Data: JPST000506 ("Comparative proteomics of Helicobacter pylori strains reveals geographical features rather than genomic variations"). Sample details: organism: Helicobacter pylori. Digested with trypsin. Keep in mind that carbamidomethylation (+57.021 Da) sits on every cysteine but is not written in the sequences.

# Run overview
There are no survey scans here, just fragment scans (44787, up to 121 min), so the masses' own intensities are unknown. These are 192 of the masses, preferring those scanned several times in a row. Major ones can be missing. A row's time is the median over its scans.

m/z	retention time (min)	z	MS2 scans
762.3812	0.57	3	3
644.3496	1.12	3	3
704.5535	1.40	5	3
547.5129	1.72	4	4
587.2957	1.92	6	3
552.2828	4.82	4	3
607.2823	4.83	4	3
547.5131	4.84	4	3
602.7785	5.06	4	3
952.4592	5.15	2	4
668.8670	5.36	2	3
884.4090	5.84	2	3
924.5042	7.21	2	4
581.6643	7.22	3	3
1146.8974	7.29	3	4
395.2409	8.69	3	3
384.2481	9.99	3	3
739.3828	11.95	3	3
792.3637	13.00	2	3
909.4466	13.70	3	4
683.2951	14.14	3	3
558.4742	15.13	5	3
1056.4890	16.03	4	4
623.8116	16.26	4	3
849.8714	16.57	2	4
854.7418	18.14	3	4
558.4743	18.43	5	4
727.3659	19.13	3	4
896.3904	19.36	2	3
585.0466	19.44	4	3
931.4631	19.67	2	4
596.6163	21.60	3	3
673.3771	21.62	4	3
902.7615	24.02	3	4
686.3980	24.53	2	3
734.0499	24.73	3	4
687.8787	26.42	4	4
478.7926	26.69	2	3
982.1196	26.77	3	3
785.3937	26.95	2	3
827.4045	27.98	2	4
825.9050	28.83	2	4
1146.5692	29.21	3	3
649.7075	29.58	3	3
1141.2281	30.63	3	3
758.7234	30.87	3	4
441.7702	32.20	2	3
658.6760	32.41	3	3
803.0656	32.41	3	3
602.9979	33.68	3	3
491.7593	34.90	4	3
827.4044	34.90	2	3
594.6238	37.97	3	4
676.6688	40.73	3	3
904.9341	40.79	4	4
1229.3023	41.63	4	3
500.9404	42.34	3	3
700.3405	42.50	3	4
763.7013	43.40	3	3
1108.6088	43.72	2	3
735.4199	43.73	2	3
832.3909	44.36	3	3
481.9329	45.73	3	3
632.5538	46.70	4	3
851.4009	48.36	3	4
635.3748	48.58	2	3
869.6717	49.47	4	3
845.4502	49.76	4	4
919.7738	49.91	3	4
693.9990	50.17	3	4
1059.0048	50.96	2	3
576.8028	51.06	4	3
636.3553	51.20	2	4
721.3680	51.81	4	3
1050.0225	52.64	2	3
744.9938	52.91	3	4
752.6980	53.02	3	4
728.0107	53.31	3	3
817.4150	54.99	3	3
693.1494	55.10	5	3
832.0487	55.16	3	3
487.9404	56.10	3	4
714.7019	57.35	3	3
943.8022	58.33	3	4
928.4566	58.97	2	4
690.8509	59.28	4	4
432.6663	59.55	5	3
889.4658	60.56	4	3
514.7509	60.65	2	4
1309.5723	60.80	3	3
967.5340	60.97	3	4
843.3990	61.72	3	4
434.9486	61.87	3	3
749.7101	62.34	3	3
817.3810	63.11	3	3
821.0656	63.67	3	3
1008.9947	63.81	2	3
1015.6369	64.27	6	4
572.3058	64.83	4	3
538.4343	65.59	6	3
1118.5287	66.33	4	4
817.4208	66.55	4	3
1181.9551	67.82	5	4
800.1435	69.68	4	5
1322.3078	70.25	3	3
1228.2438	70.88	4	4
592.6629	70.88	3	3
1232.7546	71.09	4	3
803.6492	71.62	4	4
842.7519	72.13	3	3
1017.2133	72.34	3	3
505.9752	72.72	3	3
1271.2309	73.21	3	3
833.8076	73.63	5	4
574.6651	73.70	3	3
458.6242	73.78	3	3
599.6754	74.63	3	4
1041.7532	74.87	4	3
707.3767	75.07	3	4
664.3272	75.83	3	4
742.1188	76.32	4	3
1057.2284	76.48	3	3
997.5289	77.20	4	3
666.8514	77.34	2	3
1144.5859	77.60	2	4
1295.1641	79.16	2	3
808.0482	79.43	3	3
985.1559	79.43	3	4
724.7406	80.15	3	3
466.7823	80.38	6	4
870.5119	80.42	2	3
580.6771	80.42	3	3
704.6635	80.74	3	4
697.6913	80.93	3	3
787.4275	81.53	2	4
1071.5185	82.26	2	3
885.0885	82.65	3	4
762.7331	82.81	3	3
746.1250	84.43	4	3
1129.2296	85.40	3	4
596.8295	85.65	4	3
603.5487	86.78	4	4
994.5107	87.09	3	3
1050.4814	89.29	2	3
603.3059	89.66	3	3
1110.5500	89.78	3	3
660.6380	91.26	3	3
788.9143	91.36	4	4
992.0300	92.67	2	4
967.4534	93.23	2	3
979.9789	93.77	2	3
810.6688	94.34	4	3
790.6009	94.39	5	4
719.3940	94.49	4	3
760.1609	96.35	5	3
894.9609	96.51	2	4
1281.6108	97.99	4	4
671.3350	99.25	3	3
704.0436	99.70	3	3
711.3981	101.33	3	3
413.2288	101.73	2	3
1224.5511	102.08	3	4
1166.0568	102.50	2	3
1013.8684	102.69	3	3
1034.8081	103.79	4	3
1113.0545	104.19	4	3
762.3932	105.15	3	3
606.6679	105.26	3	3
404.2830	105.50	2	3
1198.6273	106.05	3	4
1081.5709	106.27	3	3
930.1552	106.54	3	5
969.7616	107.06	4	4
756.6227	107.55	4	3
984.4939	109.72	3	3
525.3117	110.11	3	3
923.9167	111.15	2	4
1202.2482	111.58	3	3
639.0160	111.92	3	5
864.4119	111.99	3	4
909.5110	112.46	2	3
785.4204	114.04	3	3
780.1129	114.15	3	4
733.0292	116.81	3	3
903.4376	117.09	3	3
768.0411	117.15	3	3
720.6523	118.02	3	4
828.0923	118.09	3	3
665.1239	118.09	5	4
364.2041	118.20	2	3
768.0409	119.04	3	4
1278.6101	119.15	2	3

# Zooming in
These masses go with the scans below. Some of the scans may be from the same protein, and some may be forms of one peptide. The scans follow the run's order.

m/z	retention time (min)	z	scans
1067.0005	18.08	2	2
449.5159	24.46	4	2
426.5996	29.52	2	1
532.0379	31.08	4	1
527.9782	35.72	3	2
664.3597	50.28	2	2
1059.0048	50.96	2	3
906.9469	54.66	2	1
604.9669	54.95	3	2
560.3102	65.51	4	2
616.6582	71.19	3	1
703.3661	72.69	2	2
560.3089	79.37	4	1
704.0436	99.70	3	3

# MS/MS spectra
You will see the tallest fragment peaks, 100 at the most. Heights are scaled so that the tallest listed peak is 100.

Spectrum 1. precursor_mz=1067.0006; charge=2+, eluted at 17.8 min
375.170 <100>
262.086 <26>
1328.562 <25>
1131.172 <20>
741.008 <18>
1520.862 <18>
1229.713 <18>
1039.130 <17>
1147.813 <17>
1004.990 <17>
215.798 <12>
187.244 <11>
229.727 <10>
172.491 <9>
Assignment: M[Oxidation]NILFGISDTQECYNAIK - 60%
Marked peaks: y11 1328.562 | b2 262.086 | b3 375.170

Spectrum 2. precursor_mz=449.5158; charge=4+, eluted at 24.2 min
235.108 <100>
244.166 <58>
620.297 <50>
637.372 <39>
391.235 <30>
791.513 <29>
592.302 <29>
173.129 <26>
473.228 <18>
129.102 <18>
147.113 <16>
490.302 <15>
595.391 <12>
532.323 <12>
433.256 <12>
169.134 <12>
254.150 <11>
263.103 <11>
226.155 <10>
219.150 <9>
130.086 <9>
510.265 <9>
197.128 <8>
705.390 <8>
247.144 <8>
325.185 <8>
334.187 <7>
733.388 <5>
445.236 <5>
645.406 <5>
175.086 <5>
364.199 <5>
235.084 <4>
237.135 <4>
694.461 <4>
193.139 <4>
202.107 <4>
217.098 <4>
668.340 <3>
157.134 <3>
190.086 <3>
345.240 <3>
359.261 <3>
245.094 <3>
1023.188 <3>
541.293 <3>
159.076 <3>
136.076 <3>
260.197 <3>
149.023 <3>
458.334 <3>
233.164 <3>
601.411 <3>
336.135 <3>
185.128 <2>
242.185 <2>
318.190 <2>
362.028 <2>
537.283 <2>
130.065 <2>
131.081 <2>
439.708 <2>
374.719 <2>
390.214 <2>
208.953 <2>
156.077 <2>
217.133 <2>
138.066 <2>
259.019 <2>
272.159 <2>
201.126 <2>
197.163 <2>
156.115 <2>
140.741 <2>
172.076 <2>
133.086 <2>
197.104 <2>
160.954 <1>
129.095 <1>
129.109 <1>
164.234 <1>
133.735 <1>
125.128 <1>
Assignment: GRMGAFLASIPVHVVLK - 99%
Marked peaks: y1 147.113 | y2 260.197 | y3 359.261 | y4 458.334 | y5 595.391 | y6 694.461 | y7 791.513 | b5 473.228 | b6 620.297 | b7 733.388 | y1-H2O 129.102 | y1-NH3 130.086 | y2-H2O 242.185 | b2-NH3 197.104 | a5 445.236 | a6 592.302 | a7 705.390 | internal-LAS-H2O 254.150 | internal-LAS 272.159 | internal-PVH 334.187 | internal-PVHV 433.256 | internal-PVHVV 532.323 | internal-PVHVVL 645.406

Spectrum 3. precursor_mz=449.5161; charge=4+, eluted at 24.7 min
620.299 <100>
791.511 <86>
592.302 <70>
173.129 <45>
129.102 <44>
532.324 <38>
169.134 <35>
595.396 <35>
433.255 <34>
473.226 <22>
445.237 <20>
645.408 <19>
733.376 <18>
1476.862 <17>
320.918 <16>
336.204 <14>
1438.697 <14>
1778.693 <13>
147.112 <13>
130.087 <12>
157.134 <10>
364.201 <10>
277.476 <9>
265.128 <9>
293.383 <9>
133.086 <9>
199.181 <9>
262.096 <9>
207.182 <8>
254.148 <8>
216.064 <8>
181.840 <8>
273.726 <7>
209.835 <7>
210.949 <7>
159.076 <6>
Same precursor as scan 2. Recurring here: scan 2's b5, b6, b7, y1, y5 and y7.
Assignment: GRMGAFLASIPVHVVLK - 90%
Marked peaks: y1 147.112 | y5 595.396 | y7 791.511 | b5 473.226 | b6 620.299 | b7 733.376 | y1-H2O 129.102 | y1-NH3 130.087 | b12-NH3²⁺ 592.302 | a5 445.237 | internal-AS 159.076 | internal-VHV 336.204 | internal-PVHV 433.255 | internal-PVHVV 532.324 | internal-PVHVVL 645.408

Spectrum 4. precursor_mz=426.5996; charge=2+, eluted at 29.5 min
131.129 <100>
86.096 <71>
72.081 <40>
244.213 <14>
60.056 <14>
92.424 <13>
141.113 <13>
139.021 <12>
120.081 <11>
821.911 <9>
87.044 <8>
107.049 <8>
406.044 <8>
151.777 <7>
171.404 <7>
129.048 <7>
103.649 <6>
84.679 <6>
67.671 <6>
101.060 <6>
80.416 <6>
Assignment: unassigned

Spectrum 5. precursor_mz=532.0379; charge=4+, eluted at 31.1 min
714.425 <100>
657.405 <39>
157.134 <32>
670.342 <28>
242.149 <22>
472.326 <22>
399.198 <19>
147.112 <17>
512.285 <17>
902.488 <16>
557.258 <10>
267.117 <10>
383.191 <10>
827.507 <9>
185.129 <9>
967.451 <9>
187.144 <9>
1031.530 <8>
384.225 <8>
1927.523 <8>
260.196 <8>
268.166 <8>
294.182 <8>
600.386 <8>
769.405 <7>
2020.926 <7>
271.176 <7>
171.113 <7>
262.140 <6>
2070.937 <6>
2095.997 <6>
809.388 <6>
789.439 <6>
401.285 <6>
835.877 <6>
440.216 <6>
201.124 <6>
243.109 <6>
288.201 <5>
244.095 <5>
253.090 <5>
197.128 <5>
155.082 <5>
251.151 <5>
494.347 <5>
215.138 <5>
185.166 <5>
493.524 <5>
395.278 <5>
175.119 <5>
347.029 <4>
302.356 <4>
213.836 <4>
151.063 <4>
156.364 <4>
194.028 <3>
Assignment: KTPGLDGAGIALENYLLHDK - 90%
Marked peaks: y1 147.112 | y2 262.140 | y3 399.198 | y4 512.285 | y7 902.488 | y8 1031.530 | b4 384.225

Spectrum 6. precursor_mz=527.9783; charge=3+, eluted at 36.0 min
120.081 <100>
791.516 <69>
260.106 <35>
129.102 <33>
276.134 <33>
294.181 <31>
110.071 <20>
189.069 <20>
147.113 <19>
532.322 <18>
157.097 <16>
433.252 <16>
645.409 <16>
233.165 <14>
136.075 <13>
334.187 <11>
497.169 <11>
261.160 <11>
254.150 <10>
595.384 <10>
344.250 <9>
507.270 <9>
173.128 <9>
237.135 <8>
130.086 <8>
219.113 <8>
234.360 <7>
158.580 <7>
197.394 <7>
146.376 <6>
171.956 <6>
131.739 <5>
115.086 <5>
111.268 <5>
Compared with scan 2, this peptide measures about 213.12 Da lighter. Recurring here: scan 2's y1, y5 and y7. Shifted by that mass: that scan's b5 to 260.106 (b3 here).
Assignment: MGAFLASIPVHVVLK - 90%
Marked peaks: y1 147.113 | y5 595.384 | y7 791.516 | b2 189.069 | b3 260.106 | y1-H2O 129.102 | y1-NH3 130.086 | internal-AF 219.113 | internal-FL-CO 233.165 | internal-VH 237.135 | internal-FL 261.160 | internal-GAF 276.134 | internal-PVH 334.187 | internal-PVHV 433.252 | internal-PVHVV 532.322 | internal-PVHVVL 645.409 | imm H 110.071 | imm F 120.081

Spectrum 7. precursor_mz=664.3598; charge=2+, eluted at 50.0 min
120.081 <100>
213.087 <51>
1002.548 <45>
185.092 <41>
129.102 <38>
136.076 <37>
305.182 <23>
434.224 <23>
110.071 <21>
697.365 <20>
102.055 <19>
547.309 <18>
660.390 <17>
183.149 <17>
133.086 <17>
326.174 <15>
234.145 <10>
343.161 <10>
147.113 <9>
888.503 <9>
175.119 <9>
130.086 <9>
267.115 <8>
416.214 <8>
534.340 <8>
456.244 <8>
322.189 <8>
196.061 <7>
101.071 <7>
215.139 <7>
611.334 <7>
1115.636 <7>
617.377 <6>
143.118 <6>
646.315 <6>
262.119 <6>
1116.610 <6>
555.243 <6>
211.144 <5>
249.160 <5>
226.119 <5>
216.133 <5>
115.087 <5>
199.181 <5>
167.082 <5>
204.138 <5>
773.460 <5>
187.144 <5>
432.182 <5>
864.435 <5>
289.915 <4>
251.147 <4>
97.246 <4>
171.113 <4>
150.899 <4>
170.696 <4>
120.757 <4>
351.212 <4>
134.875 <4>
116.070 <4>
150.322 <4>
Assignment: DPINDLLIEASK - 99%
Marked peaks: y1 147.113 | y2 234.145 | y3 305.182 | y4 434.224 | y5 547.309 | y6 660.390 | y8 888.503 | y9 1002.548 | y10 1115.636 | b2 213.087 | b3 326.174 | b5 555.243 | y1-H2O 129.102 | y1-NH3 130.086 | y2-H2O 216.133 | y4-H2O 416.214 | y6-NH3²⁺ 322.189 | a2 185.092 | internal-IND 343.161 | internal-INDL 456.244 | imm E 102.055

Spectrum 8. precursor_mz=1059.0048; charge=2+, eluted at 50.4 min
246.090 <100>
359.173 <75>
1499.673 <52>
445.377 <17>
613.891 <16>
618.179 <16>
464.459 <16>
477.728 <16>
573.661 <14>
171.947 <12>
Assignment: MNILFGISDTQECYNAIK - 60%
Marked peaks: b2 246.090 | b3 359.173

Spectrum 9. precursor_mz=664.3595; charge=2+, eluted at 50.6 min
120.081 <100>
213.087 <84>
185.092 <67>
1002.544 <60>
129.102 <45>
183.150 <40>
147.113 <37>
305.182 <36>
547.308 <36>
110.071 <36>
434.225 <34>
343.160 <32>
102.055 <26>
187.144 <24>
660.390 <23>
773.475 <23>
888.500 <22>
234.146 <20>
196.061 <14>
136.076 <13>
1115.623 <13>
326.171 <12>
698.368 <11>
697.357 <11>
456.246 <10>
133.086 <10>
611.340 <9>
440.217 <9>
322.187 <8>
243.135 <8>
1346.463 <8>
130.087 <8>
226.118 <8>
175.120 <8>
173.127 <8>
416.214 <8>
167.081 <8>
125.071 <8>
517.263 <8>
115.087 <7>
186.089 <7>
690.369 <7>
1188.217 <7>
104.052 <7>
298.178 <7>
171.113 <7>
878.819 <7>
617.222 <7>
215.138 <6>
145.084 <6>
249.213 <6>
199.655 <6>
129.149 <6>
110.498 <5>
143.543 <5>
Same precursor as scan 7. The peaks in common include that scan's y2, y3, y4, y5, y6, y8, y9 and y10.
Assignment: DPINDLLIEASK - 99%
Marked peaks: y1 147.113 | y2 234.146 | y3 305.182 | y4 434.225 | y5 547.308 | y6 660.390 | y7 773.475 | y8 888.500 | y9 1002.544 | y10 1115.623 | b2 213.087 | b3 326.171 | b4 440.217 | y1-H2O 129.102 | y1-NH3 130.087 | y4-H2O 416.214 | y6-NH3²⁺ 322.187 | a2 185.092 | a3 298.178 | internal-IE-CO 215.138 | internal-IE 243.135 | internal-IND 343.160 | internal-INDL 456.246 | imm E 102.055

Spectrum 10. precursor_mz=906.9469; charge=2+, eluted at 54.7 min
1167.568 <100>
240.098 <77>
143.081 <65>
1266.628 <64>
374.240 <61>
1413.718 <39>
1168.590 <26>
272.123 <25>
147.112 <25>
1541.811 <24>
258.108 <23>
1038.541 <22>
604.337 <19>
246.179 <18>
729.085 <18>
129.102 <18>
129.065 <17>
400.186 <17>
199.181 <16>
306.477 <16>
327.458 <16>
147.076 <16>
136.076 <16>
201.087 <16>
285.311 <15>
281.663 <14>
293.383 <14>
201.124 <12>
Assignment: AAEQFVEEMQYLGAVK - 99%
Marked peaks: y1 147.112 | y2 246.179 | y4 374.240 | y9 1038.541 | y10 1167.568 | y11 1266.628 | y12 1413.718 | y13 1541.811 | b2 143.081 | b3 272.123 | b4 400.186 | y1-H2O 129.102 | internal-GA 129.065 | internal-AE 201.087 | internal-EQ-H2O 240.098 | internal-EQ 258.108 | imm Y 136.076 | y10+i 1168.590

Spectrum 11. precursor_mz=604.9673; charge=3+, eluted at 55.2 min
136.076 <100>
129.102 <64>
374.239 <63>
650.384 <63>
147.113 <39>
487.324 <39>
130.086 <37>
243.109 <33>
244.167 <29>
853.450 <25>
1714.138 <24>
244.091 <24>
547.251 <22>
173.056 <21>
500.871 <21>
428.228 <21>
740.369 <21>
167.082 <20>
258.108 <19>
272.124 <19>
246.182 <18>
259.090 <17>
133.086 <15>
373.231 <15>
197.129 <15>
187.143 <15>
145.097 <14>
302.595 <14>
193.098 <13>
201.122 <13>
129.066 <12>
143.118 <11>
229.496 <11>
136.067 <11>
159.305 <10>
The same neutral mass as scan 10, at another charge. Recurring here: scan 10's b3, y1, y2 and y4.
Assignment: AAEQFVEEMQYLGAVK - 90%
Marked peaks: y1 147.113 | y2 246.182 | y4 374.239 | y5 487.324 | y5²⁺ 244.167 | y6 650.384 | b3 272.124 | b5 547.251 | y1-H2O 129.102 | y1-NH3 130.086 | internal-GA 129.066 | internal-EQ 258.108 | internal-EE 259.090 | imm Y 136.076

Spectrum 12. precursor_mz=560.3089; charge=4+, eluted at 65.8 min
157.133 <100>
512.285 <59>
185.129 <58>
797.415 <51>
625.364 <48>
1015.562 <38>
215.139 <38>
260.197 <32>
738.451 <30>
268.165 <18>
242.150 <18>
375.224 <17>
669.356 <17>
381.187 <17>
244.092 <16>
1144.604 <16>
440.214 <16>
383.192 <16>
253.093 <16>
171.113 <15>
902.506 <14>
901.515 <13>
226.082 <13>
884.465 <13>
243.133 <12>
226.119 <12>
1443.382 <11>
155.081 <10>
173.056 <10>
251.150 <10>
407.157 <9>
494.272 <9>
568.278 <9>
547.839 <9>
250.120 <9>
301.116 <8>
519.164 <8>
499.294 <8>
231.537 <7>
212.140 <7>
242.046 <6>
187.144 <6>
Relative to scan 5, the neutral mass is about 113.08 Da heavier. Moved by the same mass: that scan's y1 to 260.197 (y2 here), y2 to 375.224 (y3 here), y3 to 512.285 (y4 here), y4 to 625.364 (y5 here), y7 to 1015.562 (y8 here).
Assignment: KTPGLDGAGIALENYLLHDKI - 99%
Marked peaks: y2 260.197 | y3 375.224 | y4 512.285 | y5 625.364 | y6 738.451 | y7 901.515 | y8 1015.562 | y9 1144.604 | b7 669.356 | b9 797.415 | y4-H2O 494.272 | b2-H2O 212.140 | internal-PG 155.081 | internal-IA-CO 157.133 | internal-GL 171.113 | internal-DG 173.056 | internal-IA 185.129 | internal-LE-CO 215.139 | internal-EN-H2O 226.082 | internal-AGI 242.150 | internal-LE 243.133 | internal-EN 244.092 | internal-LH 251.150 | internal-HD 253.093 | internal-PGL 268.165 | internal-DGAG 301.116 | internal-HDK 381.187 | internal-PGLD 383.192 | internal-ENY 407.157 | internal-PGLDG 440.214 | y7+i 902.506

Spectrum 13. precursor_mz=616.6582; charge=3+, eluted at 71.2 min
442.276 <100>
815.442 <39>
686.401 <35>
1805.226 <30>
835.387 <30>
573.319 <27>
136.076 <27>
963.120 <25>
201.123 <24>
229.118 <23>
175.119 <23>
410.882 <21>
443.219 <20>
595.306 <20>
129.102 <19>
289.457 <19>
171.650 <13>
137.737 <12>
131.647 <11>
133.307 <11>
Assignment: FTGTVEAEVVEIMPLGR - 90%
Marked peaks: y1 175.119 | y4 442.276 | y5 573.319 | y6 686.401 | y7 815.442 | b8 835.387 | internal-TV 201.123 | internal-VE 229.118

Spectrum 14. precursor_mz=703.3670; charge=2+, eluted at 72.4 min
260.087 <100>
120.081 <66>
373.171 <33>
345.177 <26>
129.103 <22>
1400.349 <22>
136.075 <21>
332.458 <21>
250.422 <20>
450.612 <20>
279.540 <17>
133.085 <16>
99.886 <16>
Assignment: SGDLIDVVLEM[Oxidation]AK - 60%
Marked peaks: b3 260.087 | b4 373.171 | y1-H2O 129.103 | y6-NH3²⁺ 345.177

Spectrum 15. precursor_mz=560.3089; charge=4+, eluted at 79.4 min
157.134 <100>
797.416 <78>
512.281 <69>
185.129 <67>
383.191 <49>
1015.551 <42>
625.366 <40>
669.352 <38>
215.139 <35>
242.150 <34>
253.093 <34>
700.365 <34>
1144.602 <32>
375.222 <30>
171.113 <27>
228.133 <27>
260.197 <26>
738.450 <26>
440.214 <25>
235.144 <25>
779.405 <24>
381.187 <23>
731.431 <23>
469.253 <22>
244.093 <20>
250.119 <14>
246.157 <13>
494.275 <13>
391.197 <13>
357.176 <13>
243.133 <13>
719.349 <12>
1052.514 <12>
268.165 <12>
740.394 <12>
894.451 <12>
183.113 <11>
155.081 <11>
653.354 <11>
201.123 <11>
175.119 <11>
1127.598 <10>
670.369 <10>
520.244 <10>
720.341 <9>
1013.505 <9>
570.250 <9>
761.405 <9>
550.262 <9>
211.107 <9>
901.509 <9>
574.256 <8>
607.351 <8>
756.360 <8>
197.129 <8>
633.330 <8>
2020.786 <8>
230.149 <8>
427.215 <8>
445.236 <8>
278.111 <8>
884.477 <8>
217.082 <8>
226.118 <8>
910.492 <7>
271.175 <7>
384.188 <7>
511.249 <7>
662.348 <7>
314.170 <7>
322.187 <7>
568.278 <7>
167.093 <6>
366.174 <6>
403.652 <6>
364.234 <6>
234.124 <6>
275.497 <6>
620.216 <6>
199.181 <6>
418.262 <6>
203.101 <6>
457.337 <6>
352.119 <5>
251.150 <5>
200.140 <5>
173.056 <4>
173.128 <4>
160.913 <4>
Same precursor as scan 12, but 14 min later. Shared peaks include that scan's y2, y3, y4, y5, y6, y7, y8 and y9.
Assignment: KTPGLDGAGIALENYLLHDKI - 99%
Marked peaks: y2 260.197 | y3 375.222 | y4 512.281 | y5 625.366 | y6 738.450 | y7 901.509 | y8 1015.551 | y9 1144.602 | y19³⁺ 670.369 | b2 230.149 | b7 669.352 | b8 740.394 | b9 797.416 | b10 910.492 | y4-H2O 494.275 | y5-H2O 607.351 | y7-NH3 884.477 | b9-H2O 779.405 | internal-AGI 242.150 | internal-DGA 244.093 | internal-PGL 268.165 | internal-ALE 314.170 | internal-LEN 357.176 | internal-LLH 364.234 | internal-LHD 366.174 | internal-HDK 381.187 | internal-PGLD 383.191 | internal-NYL 391.197 | internal-PGLDG 440.214 | internal-PGLDGA 511.249 | internal-LENY 520.244 | internal-PGLD+i 384.188

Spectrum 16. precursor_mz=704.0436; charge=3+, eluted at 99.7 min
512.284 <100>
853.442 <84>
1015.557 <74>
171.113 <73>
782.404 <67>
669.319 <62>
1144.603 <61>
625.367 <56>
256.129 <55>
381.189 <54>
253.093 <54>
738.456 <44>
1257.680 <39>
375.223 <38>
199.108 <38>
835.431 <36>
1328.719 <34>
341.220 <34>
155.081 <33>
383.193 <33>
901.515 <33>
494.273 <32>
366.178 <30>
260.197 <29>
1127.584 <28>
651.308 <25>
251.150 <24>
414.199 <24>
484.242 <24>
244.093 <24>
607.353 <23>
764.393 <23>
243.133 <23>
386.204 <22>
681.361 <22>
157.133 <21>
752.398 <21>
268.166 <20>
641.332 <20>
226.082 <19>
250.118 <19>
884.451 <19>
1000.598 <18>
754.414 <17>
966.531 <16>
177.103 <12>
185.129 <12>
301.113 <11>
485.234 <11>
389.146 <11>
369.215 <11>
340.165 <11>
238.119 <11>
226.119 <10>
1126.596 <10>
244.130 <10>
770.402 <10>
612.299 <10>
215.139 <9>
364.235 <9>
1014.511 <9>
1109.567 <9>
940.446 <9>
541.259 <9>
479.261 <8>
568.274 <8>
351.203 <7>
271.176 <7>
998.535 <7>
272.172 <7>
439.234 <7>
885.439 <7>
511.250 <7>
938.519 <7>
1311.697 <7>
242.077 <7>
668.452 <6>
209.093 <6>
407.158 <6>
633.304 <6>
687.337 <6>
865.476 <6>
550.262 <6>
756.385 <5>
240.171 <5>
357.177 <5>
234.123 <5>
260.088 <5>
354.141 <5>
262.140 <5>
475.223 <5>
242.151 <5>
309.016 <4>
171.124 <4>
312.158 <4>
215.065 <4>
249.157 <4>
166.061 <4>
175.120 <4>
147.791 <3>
Against scan 12, this peptide measures about 128.10 Da lighter. The peaks in common include that scan's y2, y3, y4, y5, y6, y7, y8 and y9. Shifted by that mass: scan 12's b7 to 541.259 (b6 here), b9 to 669.319 (b8 here).
Assignment: TPGLDGAGIALENYLLHDKI - 99%
Marked peaks: y2 260.197 | y3 375.223 | y4 512.284 | y5 625.367 | y6 738.456 | y7 901.515 | y8 1015.557 | y9 1144.603 | y10 1257.680 | y11 1328.719 | b2 199.108 | b3 256.129 | b4 369.215 | b5 484.242 | b6 541.259 | b7 612.299 | b8 669.319 | b9 782.404 | b10 853.442 | b11 966.531 | y4-H2O 494.273 | y5-H2O 607.353 | y8-NH3 998.535 | y9-H2O 1126.596 | y9-NH3 1127.584 | y11-NH3 1311.697 | b3-H2O 238.119 | b4-H2O 351.203 | b8-H2O 651.308 | b9-H2O 764.393 | b10-H2O 835.431 | a2 171.113 | a4 341.220 | a8 641.332 | a9 754.414 | a11 938.519 | internal-PG 155.081 | internal-IA-CO 157.133 | internal-IA 185.129 | internal-LE-CO 215.139 | internal-EN-H2O 226.082 | internal-AGI 242.151 | internal-LE 243.133 | internal-EN 244.093 | internal-DK 244.130 | internal-LH 251.150 | internal-HD 253.093 | internal-PGL 268.166 | internal-DGAG 301.113 | internal-LEN 357.177 | internal-LLH 364.235 | internal-LHD 366.178 | internal-HDK 381.189 | internal-PGLD 383.193 | internal-ENY-H2O 389.146 | internal-ENY 407.158 | internal-LLHD 479.261 | internal-PGLDGA 511.250

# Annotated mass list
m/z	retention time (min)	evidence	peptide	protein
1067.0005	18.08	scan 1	M[Oxidation]NILFGISDTQECYNAIK (uncertain)	Universal stress global response regulator UspA (A0A024C2J2), if the peptide is right
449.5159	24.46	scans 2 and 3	GRMGAFLASIPVHVVLK	glk
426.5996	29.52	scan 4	unlabelled	-
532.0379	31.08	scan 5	KTPGLDGAGIALENYLLHDK	glk
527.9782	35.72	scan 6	MGAFLASIPVHVVLK	glk
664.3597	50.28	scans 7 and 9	DPINDLLIEASK	gapA
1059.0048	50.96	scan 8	MNILFGISDTQECYNAIK (uncertain)	Universal stress global response regulator UspA (A0A024C2J2), if the peptide is right
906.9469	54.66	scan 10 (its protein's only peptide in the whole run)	AAEQFVEEMQYLGAVK	fliG (rests on one peptide)
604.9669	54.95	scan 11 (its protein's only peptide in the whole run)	AAEQFVEEMQYLGAVK	fliG (rests on one peptide)
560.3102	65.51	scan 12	KTPGLDGAGIALENYLLHDKI	glk
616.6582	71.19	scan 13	FTGTVEAEVVEIMPLGR	Polymer-forming cytoskeletal family protein (A0A2T6VND7)
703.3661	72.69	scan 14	SGDLIDVVLEM[Oxidation]AK (uncertain)	Universal stress global response regulator UspA (A0A024C2J2), if the peptide is right
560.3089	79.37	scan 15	KTPGLDGAGIALENYLLHDKI	glk
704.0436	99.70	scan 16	TPGLDGAGIALENYLLHDKI	glk

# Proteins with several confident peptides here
- Scans 2, 3, 5, 6, 12, 15 and 16: 5 peptides of Glucokinase (glk, O25731). These scans cover residues 299-336 of its 336 residues.